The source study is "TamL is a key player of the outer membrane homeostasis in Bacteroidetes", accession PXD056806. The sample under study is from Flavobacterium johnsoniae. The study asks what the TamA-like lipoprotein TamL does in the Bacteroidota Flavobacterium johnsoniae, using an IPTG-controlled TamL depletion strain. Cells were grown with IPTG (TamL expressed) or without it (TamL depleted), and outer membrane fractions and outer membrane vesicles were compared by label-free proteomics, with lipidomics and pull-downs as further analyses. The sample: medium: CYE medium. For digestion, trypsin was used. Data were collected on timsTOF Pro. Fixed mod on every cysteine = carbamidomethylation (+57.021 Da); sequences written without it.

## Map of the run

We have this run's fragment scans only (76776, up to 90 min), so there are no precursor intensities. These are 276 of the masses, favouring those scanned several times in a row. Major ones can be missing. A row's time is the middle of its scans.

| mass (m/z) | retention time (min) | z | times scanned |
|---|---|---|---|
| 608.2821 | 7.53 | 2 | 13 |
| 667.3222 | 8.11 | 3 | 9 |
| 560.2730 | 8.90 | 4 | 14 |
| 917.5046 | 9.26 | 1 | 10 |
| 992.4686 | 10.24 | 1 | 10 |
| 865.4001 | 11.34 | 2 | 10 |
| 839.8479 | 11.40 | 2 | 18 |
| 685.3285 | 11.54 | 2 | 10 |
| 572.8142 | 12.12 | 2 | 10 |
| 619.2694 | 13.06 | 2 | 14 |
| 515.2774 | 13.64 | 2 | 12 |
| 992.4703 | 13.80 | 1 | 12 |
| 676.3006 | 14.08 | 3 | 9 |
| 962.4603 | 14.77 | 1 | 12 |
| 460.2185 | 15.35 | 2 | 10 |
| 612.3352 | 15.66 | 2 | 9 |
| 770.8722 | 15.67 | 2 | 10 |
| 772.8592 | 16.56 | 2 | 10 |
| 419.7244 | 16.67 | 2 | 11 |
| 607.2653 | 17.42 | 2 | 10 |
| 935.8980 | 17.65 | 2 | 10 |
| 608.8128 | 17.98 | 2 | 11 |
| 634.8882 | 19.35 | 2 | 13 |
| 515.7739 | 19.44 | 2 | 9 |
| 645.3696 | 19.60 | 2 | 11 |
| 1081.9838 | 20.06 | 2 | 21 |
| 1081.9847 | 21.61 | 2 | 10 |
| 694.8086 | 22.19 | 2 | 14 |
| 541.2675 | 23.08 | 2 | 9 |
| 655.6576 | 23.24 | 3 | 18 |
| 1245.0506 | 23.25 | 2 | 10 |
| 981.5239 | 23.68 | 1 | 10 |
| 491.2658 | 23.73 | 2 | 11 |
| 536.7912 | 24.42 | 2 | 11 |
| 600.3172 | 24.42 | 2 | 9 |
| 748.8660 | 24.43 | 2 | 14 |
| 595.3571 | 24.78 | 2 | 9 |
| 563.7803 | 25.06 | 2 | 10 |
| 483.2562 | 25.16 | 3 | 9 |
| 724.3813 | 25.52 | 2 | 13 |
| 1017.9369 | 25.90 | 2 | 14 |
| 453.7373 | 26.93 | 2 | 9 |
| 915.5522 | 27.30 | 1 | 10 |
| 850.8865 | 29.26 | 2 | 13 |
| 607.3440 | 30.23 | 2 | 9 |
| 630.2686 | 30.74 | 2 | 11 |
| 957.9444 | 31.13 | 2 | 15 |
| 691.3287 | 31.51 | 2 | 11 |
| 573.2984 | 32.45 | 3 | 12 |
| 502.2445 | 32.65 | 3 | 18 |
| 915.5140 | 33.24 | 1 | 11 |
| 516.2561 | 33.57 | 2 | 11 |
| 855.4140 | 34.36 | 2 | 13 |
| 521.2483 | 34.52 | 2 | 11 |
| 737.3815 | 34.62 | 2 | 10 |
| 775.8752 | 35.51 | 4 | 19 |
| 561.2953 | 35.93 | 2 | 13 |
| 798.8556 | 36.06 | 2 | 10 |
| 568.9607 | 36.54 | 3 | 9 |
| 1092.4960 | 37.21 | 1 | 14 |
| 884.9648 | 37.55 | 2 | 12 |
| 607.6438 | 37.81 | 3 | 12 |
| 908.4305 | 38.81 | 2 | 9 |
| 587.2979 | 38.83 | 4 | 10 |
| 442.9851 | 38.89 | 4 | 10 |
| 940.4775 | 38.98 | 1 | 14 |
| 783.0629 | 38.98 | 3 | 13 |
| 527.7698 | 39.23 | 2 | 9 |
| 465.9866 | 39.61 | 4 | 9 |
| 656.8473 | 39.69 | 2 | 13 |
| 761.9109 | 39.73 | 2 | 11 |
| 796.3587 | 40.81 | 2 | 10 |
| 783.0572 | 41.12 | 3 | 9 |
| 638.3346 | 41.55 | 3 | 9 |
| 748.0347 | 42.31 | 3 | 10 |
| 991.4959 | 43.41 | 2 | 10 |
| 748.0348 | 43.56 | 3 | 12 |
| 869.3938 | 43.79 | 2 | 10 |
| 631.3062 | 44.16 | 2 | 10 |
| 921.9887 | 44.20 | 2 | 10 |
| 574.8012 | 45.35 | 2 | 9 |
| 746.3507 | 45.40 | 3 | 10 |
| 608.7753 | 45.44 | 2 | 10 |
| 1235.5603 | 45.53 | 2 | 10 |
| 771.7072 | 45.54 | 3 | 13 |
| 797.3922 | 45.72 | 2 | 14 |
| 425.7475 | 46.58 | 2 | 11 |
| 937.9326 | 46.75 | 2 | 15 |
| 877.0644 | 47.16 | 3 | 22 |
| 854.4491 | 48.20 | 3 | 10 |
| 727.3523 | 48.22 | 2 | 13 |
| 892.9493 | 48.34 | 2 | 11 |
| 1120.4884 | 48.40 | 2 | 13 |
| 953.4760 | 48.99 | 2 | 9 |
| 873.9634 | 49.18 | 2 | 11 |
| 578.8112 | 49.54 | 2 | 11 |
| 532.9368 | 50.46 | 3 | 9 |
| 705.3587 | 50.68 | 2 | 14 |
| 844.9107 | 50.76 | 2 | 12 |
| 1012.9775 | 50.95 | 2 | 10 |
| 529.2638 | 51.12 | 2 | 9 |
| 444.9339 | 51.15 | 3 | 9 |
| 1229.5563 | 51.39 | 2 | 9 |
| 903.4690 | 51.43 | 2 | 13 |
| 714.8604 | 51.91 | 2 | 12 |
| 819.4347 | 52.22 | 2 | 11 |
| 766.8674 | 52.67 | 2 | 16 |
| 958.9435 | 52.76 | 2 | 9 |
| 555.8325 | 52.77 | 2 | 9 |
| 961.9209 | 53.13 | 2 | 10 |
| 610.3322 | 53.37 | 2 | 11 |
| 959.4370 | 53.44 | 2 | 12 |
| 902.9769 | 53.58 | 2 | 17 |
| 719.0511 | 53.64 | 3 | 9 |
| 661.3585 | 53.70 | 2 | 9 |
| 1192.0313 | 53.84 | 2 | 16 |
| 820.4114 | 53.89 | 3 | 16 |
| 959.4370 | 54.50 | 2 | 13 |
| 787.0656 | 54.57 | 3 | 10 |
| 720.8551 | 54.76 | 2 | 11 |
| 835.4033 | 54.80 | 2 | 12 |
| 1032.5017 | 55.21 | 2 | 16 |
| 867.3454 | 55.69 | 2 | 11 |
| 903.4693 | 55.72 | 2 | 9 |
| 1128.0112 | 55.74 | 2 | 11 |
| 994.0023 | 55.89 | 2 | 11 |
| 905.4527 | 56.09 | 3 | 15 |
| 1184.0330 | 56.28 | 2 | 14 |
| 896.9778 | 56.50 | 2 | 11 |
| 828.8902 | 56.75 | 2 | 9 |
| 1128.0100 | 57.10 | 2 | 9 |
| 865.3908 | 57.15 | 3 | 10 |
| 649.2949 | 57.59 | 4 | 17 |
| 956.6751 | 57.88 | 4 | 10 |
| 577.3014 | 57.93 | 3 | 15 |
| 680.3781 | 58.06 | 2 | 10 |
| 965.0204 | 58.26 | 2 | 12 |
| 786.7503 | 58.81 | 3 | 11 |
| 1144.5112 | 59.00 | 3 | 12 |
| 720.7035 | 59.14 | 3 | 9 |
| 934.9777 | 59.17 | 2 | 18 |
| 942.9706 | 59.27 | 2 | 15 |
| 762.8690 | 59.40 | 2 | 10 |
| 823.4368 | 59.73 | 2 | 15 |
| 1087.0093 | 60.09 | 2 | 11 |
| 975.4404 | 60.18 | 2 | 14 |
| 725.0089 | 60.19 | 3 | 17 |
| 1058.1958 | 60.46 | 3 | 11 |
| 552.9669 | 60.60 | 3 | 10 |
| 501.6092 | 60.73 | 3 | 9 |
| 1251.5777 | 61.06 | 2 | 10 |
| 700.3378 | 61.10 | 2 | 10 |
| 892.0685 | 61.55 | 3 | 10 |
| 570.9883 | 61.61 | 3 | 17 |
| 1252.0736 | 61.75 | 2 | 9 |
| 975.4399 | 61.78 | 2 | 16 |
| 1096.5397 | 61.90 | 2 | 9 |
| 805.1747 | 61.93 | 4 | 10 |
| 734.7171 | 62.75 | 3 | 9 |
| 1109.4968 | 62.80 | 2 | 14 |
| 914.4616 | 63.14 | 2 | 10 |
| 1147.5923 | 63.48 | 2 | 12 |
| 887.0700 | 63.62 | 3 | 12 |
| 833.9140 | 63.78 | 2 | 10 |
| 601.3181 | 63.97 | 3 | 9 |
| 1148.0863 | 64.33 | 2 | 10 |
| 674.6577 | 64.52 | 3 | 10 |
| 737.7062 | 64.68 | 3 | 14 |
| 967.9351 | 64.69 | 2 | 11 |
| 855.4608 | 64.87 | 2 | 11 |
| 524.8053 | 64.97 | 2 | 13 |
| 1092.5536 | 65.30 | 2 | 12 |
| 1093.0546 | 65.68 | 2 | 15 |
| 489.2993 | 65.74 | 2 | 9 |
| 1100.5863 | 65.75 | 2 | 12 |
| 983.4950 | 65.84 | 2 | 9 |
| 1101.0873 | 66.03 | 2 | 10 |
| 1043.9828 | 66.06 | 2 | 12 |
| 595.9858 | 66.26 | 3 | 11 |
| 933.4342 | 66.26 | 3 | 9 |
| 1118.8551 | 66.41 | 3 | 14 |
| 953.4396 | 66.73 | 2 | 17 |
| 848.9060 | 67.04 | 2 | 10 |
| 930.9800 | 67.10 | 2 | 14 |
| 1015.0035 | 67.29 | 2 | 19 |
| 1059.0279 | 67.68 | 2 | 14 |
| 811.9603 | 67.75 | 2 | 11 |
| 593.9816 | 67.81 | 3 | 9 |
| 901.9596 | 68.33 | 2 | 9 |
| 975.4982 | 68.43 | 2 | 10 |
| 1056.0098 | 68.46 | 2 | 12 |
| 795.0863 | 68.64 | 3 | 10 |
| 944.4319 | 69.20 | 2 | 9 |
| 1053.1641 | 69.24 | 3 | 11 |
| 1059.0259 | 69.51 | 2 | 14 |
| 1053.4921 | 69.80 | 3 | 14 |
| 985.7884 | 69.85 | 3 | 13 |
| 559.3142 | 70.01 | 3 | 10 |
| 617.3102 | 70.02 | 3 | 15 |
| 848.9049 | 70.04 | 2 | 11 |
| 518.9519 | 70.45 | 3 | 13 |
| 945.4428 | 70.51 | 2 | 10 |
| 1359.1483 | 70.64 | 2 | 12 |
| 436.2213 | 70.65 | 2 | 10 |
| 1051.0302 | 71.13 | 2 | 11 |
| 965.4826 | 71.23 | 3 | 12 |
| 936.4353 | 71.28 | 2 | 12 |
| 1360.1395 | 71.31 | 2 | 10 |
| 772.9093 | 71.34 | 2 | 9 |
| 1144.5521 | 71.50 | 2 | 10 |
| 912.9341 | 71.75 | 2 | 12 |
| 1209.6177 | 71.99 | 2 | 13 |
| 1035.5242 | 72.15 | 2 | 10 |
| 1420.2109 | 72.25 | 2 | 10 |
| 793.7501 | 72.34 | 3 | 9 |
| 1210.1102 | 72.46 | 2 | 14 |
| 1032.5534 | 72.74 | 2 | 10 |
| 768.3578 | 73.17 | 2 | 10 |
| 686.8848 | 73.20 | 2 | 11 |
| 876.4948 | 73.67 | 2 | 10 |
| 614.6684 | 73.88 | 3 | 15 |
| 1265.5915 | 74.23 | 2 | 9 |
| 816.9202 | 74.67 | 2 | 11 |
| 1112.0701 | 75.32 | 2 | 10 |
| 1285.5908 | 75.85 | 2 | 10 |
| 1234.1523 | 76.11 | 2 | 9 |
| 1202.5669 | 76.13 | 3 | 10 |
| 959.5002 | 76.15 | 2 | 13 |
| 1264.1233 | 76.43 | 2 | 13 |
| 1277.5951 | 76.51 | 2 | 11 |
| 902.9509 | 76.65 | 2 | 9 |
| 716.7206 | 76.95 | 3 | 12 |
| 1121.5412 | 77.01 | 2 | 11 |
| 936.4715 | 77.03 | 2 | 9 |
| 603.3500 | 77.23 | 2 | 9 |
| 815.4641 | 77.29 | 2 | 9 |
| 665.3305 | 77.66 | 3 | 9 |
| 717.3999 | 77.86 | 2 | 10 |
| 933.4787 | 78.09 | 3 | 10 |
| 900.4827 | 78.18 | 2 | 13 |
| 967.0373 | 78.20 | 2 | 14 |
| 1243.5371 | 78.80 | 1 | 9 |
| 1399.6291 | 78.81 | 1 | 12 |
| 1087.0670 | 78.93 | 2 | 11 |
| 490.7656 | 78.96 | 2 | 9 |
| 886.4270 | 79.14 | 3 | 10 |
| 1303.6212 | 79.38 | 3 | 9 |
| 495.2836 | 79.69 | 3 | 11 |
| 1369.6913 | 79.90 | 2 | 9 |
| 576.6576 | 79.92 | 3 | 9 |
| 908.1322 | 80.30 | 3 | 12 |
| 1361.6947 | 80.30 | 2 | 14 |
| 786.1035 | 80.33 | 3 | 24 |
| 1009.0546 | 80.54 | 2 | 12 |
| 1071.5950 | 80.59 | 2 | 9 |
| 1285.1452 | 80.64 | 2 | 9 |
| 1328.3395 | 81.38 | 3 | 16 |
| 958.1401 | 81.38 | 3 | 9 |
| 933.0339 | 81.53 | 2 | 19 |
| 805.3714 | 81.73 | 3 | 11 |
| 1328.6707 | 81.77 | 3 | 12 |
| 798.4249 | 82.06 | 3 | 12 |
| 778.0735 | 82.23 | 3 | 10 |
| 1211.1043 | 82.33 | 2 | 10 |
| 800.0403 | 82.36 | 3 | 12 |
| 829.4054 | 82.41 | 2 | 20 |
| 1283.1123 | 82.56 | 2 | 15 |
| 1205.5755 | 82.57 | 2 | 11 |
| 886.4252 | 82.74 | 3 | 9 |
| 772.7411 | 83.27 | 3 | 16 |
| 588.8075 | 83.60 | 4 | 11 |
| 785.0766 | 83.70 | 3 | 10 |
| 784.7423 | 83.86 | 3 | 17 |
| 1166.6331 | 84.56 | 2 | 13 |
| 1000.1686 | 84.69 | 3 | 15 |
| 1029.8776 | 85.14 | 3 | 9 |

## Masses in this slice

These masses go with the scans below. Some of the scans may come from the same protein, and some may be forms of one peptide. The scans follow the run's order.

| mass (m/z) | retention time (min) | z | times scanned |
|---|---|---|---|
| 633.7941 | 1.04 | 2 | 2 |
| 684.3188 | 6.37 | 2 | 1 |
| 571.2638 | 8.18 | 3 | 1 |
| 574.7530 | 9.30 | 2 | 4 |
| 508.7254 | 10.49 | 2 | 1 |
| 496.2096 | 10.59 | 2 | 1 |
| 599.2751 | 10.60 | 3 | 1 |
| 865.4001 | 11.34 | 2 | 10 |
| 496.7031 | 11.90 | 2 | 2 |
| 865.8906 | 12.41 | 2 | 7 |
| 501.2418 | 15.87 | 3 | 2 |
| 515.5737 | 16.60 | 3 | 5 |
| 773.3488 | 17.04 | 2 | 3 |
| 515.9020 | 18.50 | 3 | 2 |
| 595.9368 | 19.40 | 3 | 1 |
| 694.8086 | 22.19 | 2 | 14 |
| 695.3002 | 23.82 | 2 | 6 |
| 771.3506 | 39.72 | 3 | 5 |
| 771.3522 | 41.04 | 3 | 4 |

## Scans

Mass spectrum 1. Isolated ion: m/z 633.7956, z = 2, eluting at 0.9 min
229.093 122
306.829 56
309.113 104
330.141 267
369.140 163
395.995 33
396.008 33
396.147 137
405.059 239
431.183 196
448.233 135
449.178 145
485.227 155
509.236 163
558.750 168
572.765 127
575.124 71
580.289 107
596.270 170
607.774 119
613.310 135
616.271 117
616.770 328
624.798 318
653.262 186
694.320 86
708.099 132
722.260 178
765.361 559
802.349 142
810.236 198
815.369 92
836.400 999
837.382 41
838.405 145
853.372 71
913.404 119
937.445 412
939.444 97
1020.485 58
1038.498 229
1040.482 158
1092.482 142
Assignments: 229.093 [b(2)]; 330.141 [b(3)]; 431.183 [b(4)]; 448.233 [y(3)-H2O]; 580.289 [y(4)]; 624.798 [parent-H2O++]; 694.320 [y(5)]; 765.361 [y(6)]; 836.400 [y(7)]; 937.445 [y(8)]; 1020.485 [y(9)-H2O]; 1038.498 [y(9)]; 1092.482 [b(10)]
Call: NNTTAANNQYR (confidence 99%)

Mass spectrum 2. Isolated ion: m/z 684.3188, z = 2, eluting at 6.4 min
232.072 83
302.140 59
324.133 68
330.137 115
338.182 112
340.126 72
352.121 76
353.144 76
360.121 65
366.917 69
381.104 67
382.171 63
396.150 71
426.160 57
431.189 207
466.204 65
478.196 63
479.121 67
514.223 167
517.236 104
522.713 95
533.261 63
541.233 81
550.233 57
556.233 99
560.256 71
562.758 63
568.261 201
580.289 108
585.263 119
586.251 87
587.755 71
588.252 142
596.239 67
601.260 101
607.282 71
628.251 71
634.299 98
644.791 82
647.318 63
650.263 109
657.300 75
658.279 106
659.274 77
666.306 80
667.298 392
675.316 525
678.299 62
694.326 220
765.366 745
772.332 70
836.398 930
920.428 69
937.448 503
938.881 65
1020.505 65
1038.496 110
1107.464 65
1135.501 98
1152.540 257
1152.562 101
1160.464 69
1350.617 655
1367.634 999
Compared with scan 1, this peptide measures about 101.05 Da heavier. Recurring here: that scan's y(4), y(5), y(6), y(7), y(8) and y(9). Moved by the same mass: scan 1's b(2) to 330.137 (b(3) here), b(3) to 431.189 (b(4) here).
Assignments: 330.137 [b(3)]; 338.182 [y(2)]; 431.189 [b(4)]; 514.223 [b(5)-H2O]; 568.261 [y(10)-NH3++]; 580.289 [y(4)]; 585.263 [b(6)-H2O]; 586.251 [b(6)-NH3]; 675.316 [parent-H2O++]; 694.326 [y(5)]; 765.366 [y(6)]; 836.398 [y(7)]; 920.428 [y(8)-NH3]; 937.448 [y(8)]; 1038.496 [y(9)]; 1135.501 [y(10)-NH3]; 1152.540 [y(10)]; 1367.634 [parent]
Call: TNNTTAANNQYR (confidence 99%)

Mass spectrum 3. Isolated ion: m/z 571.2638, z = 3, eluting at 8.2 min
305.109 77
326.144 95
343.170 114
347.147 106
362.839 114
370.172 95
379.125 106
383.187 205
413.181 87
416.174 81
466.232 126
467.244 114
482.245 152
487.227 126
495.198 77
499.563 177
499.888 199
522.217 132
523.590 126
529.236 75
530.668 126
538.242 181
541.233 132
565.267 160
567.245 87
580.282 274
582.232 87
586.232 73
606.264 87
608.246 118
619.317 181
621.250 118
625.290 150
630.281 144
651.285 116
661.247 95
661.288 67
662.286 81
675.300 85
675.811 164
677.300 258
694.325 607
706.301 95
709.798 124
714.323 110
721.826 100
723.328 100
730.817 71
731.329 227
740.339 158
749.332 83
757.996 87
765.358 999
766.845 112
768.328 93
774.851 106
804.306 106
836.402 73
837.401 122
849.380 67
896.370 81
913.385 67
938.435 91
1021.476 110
Assignments: 326.144 [int QT[Dehydrated]N]; 383.187 [y(6)++]; 466.232 [y(3)]; 565.267 [parent-H2O+++]; 580.282 [y(4)]; 625.290 [y(11)-NH3++]; 675.300 [y(12)++]; 677.300 [y(5)-NH3]; 694.325 [y(5)]; 730.817 [y(13)-NH3++]; 765.358 [y(6)]; 774.851 [y(14)++]; 836.402 [y(7)]; 1021.476 [y(9)-NH3]
Call: YAQT[Dehydrated]NNTTAANNQYR (confidence 30%); else YAQTNNT[Dehydrated]TAANNQYR (confidence 30%); else YAQTNNTT[Dehydrated]AANNQYR (confidence 30%); else anything else (confidence 10%)
Localization is not certain.

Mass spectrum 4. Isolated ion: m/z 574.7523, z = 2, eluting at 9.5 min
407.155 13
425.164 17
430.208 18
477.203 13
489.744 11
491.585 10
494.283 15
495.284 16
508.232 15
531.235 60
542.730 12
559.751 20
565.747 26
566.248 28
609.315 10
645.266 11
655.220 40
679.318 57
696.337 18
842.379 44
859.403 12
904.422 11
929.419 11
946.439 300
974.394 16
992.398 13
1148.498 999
Assignments: 430.208 [y(6)++]; 494.283 [y(3)]; 531.235 [y(8)++]; 565.747 [parent-H2O++]; 566.248 [parent-NH3++]; 609.315 [y(4)]; 655.220 [b(6)]; 679.318 [y(5)-NH3]; 696.337 [y(5)]; 842.379 [y(6)-NH3]; 859.403 [y(6)]; 929.419 [y(7)-NH3]; 946.439 [y(7)]; 974.394 [b(8)]; 1148.498 [parent]
Call: SN[Deamidated]SYSDYRR (confidence 99%)

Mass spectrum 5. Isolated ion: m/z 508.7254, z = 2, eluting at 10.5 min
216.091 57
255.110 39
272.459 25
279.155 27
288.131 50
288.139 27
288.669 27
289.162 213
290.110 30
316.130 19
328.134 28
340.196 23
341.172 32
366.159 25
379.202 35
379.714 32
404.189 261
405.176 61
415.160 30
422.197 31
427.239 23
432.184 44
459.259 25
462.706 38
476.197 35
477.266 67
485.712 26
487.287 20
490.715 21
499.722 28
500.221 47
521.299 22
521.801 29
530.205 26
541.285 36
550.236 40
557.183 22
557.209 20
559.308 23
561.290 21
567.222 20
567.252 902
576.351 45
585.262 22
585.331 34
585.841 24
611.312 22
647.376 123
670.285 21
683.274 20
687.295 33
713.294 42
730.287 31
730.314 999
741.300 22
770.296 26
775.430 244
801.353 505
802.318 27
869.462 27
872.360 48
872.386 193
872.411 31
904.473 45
Assignments: 289.162 [y(2)]; 404.189 [y(3)]; 432.184 [b(5)-H2O]; 499.722 [parent-H2O++]; 567.252 [y(4)]; 713.294 [y(5)-NH3]; 730.314 [y(5)]; 801.353 [y(6)]; 872.386 [y(7)]
Call: GSAAYYN[Deamidated]NR (confidence 95%); else GSAAYYNN[Deamidated]R (confidence 5%)
Localization is not certain.

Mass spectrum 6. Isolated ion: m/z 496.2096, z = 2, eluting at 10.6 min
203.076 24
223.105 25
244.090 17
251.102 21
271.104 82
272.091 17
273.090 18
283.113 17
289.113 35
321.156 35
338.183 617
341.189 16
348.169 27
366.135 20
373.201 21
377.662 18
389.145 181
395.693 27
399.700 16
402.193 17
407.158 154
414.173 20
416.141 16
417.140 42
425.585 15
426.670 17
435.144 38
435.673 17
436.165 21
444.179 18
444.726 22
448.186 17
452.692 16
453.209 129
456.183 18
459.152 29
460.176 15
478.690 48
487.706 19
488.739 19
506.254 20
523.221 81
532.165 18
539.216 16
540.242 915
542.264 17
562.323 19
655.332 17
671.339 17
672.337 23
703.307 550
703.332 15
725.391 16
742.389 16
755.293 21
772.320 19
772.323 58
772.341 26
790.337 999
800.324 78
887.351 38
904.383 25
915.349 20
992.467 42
Assignments: 251.102 [int SY]; 271.104 [b(3)-H2O]; 272.091 [b(3)-NH3]; 289.113 [b(3)]; 321.156 [y(2)-NH3]; 338.183 [y(2)]; 444.179 [y(7)-NH3++]; 452.692 [y(7)++]; 453.209 [y(3)]; 523.221 [y(4)-NH3]; 539.216 [b(5)]; 540.242 [y(4)]; 703.307 [y(5)]; 772.323 [y(6)-H2O]; 790.337 [y(6)]; 887.351 [y(7)-NH3]; 904.383 [y(7)]
Call: SNSYSDYR (confidence 99%)

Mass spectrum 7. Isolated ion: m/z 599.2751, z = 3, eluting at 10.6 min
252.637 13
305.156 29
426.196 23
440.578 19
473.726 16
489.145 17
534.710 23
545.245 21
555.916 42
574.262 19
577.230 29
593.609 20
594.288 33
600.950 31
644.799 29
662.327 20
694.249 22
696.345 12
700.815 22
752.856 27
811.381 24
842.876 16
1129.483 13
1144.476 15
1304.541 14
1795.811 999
Assignments: 305.156 [y(4)++]; 473.726 [y(7)++]; 574.262 [y(9)++]; 593.609 [parent-NH3+++]; 696.345 [y(5)]; 700.815 [y(11)-NH3++]; 1129.483 [y(9)-H2O]; 1795.811 [parent]
Call: NYTNRSNSYSDYRR (confidence 90%)

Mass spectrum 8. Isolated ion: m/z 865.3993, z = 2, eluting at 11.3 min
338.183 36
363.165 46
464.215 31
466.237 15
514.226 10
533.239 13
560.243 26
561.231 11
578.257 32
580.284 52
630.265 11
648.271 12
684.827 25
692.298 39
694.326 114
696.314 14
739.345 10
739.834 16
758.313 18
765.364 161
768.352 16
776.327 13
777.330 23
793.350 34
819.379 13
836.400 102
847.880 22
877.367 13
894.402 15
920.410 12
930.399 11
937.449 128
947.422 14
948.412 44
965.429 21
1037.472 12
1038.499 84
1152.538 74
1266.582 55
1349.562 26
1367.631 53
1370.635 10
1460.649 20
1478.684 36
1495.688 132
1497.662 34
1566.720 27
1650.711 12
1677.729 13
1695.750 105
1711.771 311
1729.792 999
Compared with scan 2, this peptide measures about 362.16 Da heavier. Shared peaks include that scan's y(2), y(4), y(5), y(6), y(7), y(8), y(9) and y(10). Moved by the same mass: scan 2's b(3) to 692.298 (b(6) here), b(4) to 793.350 (b(7) here).
Assignments: 338.183 [y(2)]; 363.165 [b(3)]; 464.215 [b(4)]; 466.237 [y(3)]; 560.243 [b(5)-H2O]; 561.231 [b(5)-NH3]; 578.257 [b(5)]; 580.284 [y(4)]; 692.298 [b(6)]; 694.326 [y(5)]; 739.345 [y(13)-H2O++]; 739.834 [y(13)-NH3++]; 765.364 [y(6)]; 776.327 [b(7)-NH3]; 793.350 [b(7)]; 819.379 [y(7)-NH3]; 836.400 [y(7)]; 877.367 [b(8)-NH3]; 894.402 [b(8)]; 937.449 [y(8)]; 947.422 [b(9)-H2O]; 948.412 [b(9)-NH3]; 965.429 [b(9)]; 1038.499 [y(9)]; 1152.538 [y(10)]; 1266.582 [y(11)]; 1367.631 [y(12)]; 1495.688 [y(13)]; 1566.720 [y(14)]; 1729.792 [parent]
Call: YAQTNNTTAANNQYR (confidence 99%)

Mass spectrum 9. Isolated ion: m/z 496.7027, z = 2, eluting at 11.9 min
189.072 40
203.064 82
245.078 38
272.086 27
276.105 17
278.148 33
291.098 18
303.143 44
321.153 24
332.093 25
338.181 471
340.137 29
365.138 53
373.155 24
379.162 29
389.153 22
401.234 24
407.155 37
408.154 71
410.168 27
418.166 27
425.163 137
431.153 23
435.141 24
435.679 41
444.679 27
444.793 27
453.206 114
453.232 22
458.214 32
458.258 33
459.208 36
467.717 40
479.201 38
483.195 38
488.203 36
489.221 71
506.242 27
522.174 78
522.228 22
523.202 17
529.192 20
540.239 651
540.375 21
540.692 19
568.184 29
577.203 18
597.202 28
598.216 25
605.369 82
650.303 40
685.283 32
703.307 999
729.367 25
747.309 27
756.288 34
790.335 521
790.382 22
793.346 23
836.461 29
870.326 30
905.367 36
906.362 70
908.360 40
Compared with scan 6, this peptide measures about 0.99 Da heavier. Shared peaks include that scan's y(2), y(3), y(4), y(5) and y(6). Shifted by that mass: that scan's y(7) to 905.367.
Assignments: 203.064 [b(2)]; 272.086 [b(3)-H2O]; 321.153 [y(2)-NH3]; 338.181 [y(2)]; 444.679 [y(7)-NH3++]; 453.206 [y(3)]; 522.174 [b(5)-H2O]; 522.228 [y(4)-H2O]; 529.192 [int YSDY]; 540.239 [y(4)]; 685.283 [y(5)-H2O]; 703.307 [y(5)]; 790.335 [y(6)]; 905.367 [y(7)]
Call: SN[Deamidated]SYSDYR (confidence 99%)

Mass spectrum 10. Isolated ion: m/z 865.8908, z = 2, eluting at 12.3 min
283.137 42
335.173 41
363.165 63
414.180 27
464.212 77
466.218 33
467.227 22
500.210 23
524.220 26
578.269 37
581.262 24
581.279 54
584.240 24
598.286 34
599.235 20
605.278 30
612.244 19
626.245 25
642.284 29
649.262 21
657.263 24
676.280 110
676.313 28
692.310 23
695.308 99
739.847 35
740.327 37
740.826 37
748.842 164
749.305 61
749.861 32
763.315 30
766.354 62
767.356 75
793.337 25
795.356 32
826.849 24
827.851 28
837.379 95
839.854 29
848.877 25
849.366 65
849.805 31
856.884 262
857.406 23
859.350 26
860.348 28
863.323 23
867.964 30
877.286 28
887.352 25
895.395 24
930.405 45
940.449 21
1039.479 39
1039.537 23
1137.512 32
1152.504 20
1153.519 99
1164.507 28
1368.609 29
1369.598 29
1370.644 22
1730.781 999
Relative to scan 8, the neutral mass is about 0.98 Da heavier. The peaks in common include scan 8's b(3), b(4), b(6) and b(7). Shifted by that mass: that scan's y(3) to 467.227, y(4) to 581.262, y(5) to 695.308, y(6) to 766.354, y(7) to 837.379.
Assignments: 335.173 [a(3)]; 363.165 [b(3)]; 464.212 [b(4)]; 467.227 [y(3)]; 581.262 [y(4)]; 692.310 [b(6)]; 695.308 [y(5)]; 739.847 [y(13)-H2O++]; 740.327 [y(13)-NH3++]; 740.826 [y(13)-NH3++ isotope]; 748.842 [y(13)++]; 766.354 [y(6)]; 793.337 [b(7)]; 837.379 [y(7)]; 856.884 [parent-H2O++]; 1039.479 [y(9)]; 1153.519 [y(10)]; 1368.609 [y(12)]
Call: YAQTNNTTAANNQ[Deamidated]YR (confidence 80%); else YAQTNNTTAANN[Deamidated]QYR (confidence 15%)
Localization is not certain.

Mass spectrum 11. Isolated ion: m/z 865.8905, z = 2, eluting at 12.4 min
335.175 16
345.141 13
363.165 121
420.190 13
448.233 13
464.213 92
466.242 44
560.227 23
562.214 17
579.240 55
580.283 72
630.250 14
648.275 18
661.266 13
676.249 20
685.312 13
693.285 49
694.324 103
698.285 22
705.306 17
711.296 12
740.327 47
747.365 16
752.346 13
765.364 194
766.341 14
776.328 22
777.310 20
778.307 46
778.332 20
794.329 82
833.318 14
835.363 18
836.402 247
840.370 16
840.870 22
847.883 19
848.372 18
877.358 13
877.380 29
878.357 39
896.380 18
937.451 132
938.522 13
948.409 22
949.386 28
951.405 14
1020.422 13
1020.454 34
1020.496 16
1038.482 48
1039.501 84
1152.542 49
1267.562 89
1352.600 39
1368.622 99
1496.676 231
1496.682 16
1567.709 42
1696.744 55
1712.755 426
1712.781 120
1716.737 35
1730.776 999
Relative to scan 8, this peptide measures about 0.98 Da heavier. The peaks in common include that scan's y(3), y(4), y(5), y(6), y(7), y(8), y(9) and y(10). Moved by the same mass: that scan's b(5) to 579.240, b(6) to 693.285, b(7) to 794.329, y(11) to 1267.562, y(12) to 1368.622.
Assignments: 335.175 [a(3)]; 345.141 [int QTN[Deamidated]]; 363.165 [b(3)]; 448.233 [y(3)-H2O]; 464.213 [b(4)]; 466.242 [y(3)]; 562.214 [b(5)-NH3]; 579.240 [b(5)]; 580.283 [y(4)]; 676.249 [b(6)-NH3]; 693.285 [b(6)]; 694.324 [y(5)]; 740.327 [y(13)-NH3++]; 765.364 [y(6)]; 766.341 [a(7)]; 776.328 [b(7)-H2O]; 777.310 [b(7)-NH3]; 794.329 [b(7)]; 836.402 [y(7)]; 877.358 [b(8)-H2O]; 878.357 [b(8)-NH3]; 937.451 [y(8)]; 948.409 [b(9)-H2O]; 949.386 [b(9)-NH3]; 1020.422 [b(10)-NH3]; 1020.496 [y(9)-H2O]; 1038.482 [y(9)]; 1152.542 [y(10)]; 1267.562 [y(11)]; 1368.622 [y(12)]; 1496.676 [y(13)]; 1567.709 [y(14)]; 1730.776 [parent]
Call: YAQTN[Deamidated]NTTAANNQYR (confidence 99%)

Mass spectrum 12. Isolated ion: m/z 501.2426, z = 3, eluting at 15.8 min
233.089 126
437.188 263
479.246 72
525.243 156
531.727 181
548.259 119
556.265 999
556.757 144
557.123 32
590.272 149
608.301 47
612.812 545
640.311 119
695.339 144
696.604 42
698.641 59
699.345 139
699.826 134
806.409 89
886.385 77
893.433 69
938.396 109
Assignments: 548.259 [int NRNY]; 556.265 [y(9)++]; 556.757 [b(9)++]; 612.812 [y(10)++]; 640.311 [y(5)]; 893.433 [y(7)-NH3]
Call: NYLSNRNYSTNR (confidence 90%)

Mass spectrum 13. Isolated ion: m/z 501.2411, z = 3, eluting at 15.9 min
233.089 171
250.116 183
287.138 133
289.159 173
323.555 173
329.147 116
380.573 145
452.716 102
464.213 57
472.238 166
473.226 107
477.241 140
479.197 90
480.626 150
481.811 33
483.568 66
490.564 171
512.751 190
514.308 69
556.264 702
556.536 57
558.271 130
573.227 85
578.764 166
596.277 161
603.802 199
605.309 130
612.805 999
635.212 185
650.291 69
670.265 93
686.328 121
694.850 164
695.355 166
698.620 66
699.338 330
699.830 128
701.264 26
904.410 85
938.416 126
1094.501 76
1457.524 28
Assignments: 250.116 [a(2)]; 289.159 [y(2)]; 477.241 [y(4)]; 512.751 [y(8)++]; 556.264 [y(9)++]; 603.802 [y(10)-H2O++]; 612.805 [y(10)++]; 1094.501 [b(9)-H2O]
Call: NYLSNRNYSTNR (confidence 90%)

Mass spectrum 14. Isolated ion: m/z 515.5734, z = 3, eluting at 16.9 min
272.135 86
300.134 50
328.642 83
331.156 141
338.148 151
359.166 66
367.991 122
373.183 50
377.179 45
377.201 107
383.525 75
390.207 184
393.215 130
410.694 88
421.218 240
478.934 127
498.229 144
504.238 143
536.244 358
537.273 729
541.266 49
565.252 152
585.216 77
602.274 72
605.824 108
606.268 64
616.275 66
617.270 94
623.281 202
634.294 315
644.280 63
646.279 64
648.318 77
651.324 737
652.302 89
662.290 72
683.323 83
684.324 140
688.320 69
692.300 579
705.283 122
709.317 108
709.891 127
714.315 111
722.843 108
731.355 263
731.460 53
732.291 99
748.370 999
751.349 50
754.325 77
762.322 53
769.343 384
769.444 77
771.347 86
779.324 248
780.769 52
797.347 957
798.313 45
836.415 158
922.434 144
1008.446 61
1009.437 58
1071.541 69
Assignments: 272.135 [y(2)-NH3]; 373.183 [y(3)-NH3]; 390.207 [y(3)]; 421.218 [b(3)]; 536.244 [b(4)]; 537.273 [y(4)]; 623.281 [b(5)]; 634.294 [y(5)-NH3]; 644.280 [y(11)++]; 651.324 [y(5)]; 692.300 [b(6)-H2O]; 731.355 [y(6)-NH3]; 748.370 [y(6)]; 769.343 [a(7)]; 779.324 [b(7)-H2O]; 797.347 [b(7)]; 922.434 [y(8)]; 1008.446 [b(9)]
Call: RTYDSSSPNFTNR (confidence 99%)

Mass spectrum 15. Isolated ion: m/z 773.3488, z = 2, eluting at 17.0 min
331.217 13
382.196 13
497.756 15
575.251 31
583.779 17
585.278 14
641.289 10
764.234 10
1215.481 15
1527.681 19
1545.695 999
Assignments: 331.217 [y(2)]; 583.779 [y(10)++]; 641.289 [y(11)++]; 1215.481 [b(11)]; 1545.695 [parent]
Call: TYDSSSPNFTN[Deamidated]RR (confidence 60%); else TYDSSSPN[Deamidated]FTNRR (confidence 10%); else anything else (confidence 30%)
Localization is not certain.

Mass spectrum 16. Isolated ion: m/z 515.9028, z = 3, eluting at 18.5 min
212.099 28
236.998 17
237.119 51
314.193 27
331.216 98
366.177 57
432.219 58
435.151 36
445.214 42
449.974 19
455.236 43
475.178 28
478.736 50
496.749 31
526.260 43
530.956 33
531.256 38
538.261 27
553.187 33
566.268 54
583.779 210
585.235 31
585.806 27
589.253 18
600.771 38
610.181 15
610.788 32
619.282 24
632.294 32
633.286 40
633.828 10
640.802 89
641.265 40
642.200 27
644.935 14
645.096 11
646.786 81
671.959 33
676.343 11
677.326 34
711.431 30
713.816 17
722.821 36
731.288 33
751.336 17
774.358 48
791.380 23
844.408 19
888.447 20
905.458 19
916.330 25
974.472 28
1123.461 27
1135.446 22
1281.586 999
Assignments: 237.119 [a(2)]; 314.193 [y(2)-NH3]; 331.216 [y(2)]; 496.749 [y(8)++]; 531.256 [y(9)-H2O++]; 583.779 [y(10)++]; 632.294 [y(11)-H2O++]; 676.343 [y(5)-H2O]; 677.326 [y(5)-NH3]; 713.816 [y(12)-H2O++]; 722.821 [y(12)++]; 791.380 [y(6)-NH3]; 888.447 [y(7)-NH3]; 905.458 [y(7)]; 974.472 [y(8)-H2O]; 1281.586 [y(11)]
Call: TYDSSSPNFTN[Deamidated]RR (confidence 85%); else TYDSSSPN[Deamidated]FTNRR (confidence 10%)
Localization is not certain.

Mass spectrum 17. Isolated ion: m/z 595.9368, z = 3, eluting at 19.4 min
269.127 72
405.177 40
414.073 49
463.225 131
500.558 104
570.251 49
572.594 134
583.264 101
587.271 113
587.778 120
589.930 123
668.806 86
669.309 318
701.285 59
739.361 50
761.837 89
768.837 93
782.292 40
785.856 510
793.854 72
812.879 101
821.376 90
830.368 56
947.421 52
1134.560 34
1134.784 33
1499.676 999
Assignments: 269.127 [b(4)-H2O]; 463.225 [y(4)]; 587.271 [y(9)++]; 587.778 [y(9)++ isotope]; 589.930 [parent-H2O+++]; 668.806 [y(10)++]; 785.856 [y(12)++]; 821.376 [y(13)++]; 1499.676 [y(11)]
Call: GSAAYYNNRYYSSNR (confidence 90%)

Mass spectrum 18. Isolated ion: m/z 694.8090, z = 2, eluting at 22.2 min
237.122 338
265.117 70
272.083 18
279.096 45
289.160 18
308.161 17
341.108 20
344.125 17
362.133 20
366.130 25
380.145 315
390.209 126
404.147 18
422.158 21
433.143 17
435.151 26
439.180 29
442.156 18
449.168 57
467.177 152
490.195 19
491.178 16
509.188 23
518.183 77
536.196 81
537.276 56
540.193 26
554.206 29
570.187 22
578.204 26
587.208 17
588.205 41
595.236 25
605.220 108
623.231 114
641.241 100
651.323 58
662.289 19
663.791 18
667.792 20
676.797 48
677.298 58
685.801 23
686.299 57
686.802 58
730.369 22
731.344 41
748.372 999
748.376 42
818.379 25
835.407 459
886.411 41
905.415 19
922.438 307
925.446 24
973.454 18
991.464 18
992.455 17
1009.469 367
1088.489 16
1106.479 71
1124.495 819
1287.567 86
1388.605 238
Against scan 14, this peptide measures about 156.09 Da lighter. Shared peaks include scan 14's y(3), y(4), y(5), y(6) and y(8). Moved by the same mass: scan 14's b(3) to 265.117 (b(2) here), b(4) to 380.145 (b(3) here), b(5) to 467.177 (b(4) here), b(7) to 641.241 (b(6) here).
Assignments: 237.122 [a(2)]; 265.117 [b(2)]; 279.096 [int YD]; 289.160 [y(2)]; 362.133 [b(3)-H2O]; 366.130 [int YDS]; 380.145 [b(3)]; 390.209 [y(3)]; 439.180 [a(4)]; 449.168 [b(4)-H2O]; 467.177 [b(4)]; 536.196 [b(5)-H2O]; 537.276 [y(4)]; 554.206 [b(5)]; 623.231 [b(6)-H2O]; 641.241 [b(6)]; 651.323 [y(5)]; 685.801 [parent-H2O++]; 686.299 [parent-NH3++]; 686.802 [parent-NH3++ isotope]; 730.369 [y(6)-H2O]; 731.344 [y(6)-NH3]; 748.372 [y(6)]; 818.379 [y(7)-NH3]; 835.407 [y(7)]; 905.415 [y(8)-NH3]; 922.438 [y(8)]; 991.464 [y(9)-H2O]; 1009.469 [y(9)]; 1106.479 [y(10)-H2O]; 1124.495 [y(10)]; 1287.567 [y(11)]; 1388.605 [parent]
Call: TYDSSSPNFTNR (confidence 99%)

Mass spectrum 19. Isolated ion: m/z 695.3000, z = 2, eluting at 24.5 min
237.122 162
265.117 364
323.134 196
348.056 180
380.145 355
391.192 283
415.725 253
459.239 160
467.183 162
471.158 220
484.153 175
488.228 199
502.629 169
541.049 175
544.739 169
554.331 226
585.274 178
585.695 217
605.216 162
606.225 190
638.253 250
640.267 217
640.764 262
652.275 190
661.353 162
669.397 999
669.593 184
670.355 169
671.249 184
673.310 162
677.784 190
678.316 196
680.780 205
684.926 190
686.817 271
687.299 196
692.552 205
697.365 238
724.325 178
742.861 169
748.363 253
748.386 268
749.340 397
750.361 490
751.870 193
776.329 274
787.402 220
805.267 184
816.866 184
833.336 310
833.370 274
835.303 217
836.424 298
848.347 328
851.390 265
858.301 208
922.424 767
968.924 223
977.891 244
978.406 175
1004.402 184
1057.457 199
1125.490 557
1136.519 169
Assignments: no assignments
Call: none found

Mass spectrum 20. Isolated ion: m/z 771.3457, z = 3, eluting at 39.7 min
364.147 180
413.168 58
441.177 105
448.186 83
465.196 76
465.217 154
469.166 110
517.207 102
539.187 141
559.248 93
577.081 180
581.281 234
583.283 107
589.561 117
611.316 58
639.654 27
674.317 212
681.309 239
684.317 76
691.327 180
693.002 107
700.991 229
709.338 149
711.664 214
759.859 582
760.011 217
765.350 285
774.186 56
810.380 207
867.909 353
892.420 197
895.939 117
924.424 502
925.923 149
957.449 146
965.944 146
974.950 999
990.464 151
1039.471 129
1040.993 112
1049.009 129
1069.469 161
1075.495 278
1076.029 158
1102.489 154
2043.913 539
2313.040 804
Assignments: 364.147 [b(3)]; 465.196 [b(4)]; 581.281 [y(8)++]; 709.338 [y(11)++]; 759.859 [y(12)++]; 765.350 [parent-H2O+++]; 810.380 [y(13)++]; 924.424 [y(15)++]; 965.944 [y(16)-H2O++]; 974.950 [y(16)++]; 1039.471 [y(17)++]; 1069.469 [b(18)++]
Call: YAQ[Deamidated]TNNTTAANNQYRDYFR (confidence 90%)

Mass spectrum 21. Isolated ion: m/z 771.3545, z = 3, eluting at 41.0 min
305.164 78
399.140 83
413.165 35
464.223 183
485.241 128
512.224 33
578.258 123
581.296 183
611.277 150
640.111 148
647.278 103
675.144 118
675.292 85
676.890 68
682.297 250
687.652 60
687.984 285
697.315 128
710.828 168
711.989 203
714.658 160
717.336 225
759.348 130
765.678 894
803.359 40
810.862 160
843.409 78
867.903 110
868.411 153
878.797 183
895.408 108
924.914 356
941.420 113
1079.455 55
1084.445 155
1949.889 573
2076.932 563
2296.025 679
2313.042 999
Assignments: 305.164 [y(2)-NH3]; 578.258 [b(5)]; 765.678 [parent-NH3+++]; 810.862 [y(13)++]; 867.903 [y(14)++]; 868.411 [y(14)++ isotope]; 924.914 [y(15)++]; 1949.889 [y(16)]
Call: YAQTNNTTAANN[Deamidated]QYRDYFR (confidence 20%); else YAQTNNTTAAN[Deamidated]NQYRDYFR (confidence 20%); else YAQTNNTTAANNQ[Deamidated]YRDYFR (confidence 10%); else anything else (confidence 50%)
Localization is not certain.

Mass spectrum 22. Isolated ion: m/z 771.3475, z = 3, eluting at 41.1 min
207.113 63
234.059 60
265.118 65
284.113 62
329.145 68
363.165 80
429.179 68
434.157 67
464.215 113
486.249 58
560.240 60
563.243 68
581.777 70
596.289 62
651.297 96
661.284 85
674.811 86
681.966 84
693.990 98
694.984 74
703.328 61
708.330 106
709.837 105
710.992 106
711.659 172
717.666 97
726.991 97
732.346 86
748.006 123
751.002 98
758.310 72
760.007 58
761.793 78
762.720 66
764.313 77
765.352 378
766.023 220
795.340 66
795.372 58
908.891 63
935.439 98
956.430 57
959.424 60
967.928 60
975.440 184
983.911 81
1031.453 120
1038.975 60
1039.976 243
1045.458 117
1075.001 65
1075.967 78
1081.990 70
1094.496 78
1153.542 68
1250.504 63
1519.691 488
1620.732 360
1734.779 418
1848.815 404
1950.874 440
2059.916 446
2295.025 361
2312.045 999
Assignments: 207.113 [a(2)]; 363.165 [b(3)]; 464.215 [b(4)]; 560.240 [b(5)-H2O]; 581.777 [y(8)++]; 709.837 [y(11)++]; 765.352 [parent-H2O+++]; 975.440 [y(16)++]; 1031.453 [y(7)-NH3]; 1075.001 [y(18)++]; 1519.691 [y(12)]; 1620.732 [y(13)]; 1734.779 [y(14)]; 1848.815 [y(15)]; 2059.916 [y(17)-H2O]; 2312.045 [parent]
Call: YAQTNNTTAANNQ[Deamidated]YRDYFR (confidence 35%); else YAQTNNTTAANN[Deamidated]QYRDYFR (confidence 15%); else anything else (confidence 50%)
Localization is not certain.

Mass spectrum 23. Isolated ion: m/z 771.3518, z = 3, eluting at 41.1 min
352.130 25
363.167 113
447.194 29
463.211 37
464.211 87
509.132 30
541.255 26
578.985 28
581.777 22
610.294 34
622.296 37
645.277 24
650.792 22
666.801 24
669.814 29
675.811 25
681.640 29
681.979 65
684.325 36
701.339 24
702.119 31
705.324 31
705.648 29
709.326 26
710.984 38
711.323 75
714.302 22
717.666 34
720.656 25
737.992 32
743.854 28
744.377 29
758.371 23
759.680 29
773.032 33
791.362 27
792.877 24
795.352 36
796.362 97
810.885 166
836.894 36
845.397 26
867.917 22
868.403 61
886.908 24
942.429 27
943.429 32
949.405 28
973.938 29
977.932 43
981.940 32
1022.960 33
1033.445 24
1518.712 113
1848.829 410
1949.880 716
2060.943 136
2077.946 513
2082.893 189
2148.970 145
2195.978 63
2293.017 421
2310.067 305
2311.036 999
Assignments: no assignments
Call: none found

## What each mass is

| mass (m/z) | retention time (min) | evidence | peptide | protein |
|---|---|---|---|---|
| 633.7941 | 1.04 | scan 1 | NNTTAANNQYR | Hypothetical lipoprotein (A5FA28) |
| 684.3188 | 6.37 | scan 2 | TNNTTAANNQYR | Hypothetical lipoprotein (A5FA28) |
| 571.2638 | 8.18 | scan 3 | YAQT[Dehydrated]NNTTAANNQYR (site uncertain) | Hypothetical lipoprotein (A5FA28) |
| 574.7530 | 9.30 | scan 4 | SN[Deamidated]SYSDYRR | Hypothetical lipoprotein (A5FA28) |
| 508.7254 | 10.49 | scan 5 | GSAAYYN[Deamidated]NR (site uncertain) | Hypothetical lipoprotein (A5FA28) |
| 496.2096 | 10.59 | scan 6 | SNSYSDYR | Hypothetical lipoprotein (A5FA28) |
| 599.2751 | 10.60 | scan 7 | NYTNRSNSYSDYRR | Hypothetical lipoprotein (A5FA28) |
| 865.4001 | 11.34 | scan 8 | YAQTNNTTAANNQYR | Hypothetical lipoprotein (A5FA28) |
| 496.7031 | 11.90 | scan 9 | SN[Deamidated]SYSDYR | Hypothetical lipoprotein (A5FA28) |
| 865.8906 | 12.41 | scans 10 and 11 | YAQTN[Deamidated]NTTAANNQYR | Hypothetical lipoprotein (A5FA28) |
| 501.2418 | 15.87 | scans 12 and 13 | NYLSNRNYSTNR | Hypothetical lipoprotein (A5FA28) |
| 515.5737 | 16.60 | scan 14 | RTYDSSSPNFTNR | Hypothetical lipoprotein (A5FA28) |
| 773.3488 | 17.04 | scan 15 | TYDSSSPNFTN[Deamidated]RR (uncertain) | Hypothetical lipoprotein (A5FA28), if the peptide is right |
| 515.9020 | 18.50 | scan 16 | TYDSSSPNFTN[Deamidated]RR (site uncertain) | Hypothetical lipoprotein (A5FA28) |
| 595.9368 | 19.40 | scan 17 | GSAAYYNNRYYSSNR | Hypothetical lipoprotein (A5FA28) |
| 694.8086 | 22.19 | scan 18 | TYDSSSPNFTNR | Hypothetical lipoprotein (A5FA28) |
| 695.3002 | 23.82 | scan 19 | not assigned | - |
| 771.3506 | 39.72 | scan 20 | YAQ[Deamidated]TNNTTAANNQYRDYFR | Hypothetical lipoprotein (A5FA28) |
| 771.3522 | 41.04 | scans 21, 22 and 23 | YAQTNNTTAANNQ[Deamidated]YRDYFR (only a guess) | Hypothetical lipoprotein (A5FA28), if the peptide is right |

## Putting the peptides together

- Scans 1, 2, 3, 4, 5, 6, 7, 8, 9, 10, 11, 12, 13, 14, 16, 17, 18 and 20: 13 peptides of Hypothetical lipoprotein (Fjoh_4940, A5FA28). These scans cover residues 49-67, 188-202, 209-220, 234-247 and 254-267 of its 345 residues. Scans 15, 21 and 22 may belong here too.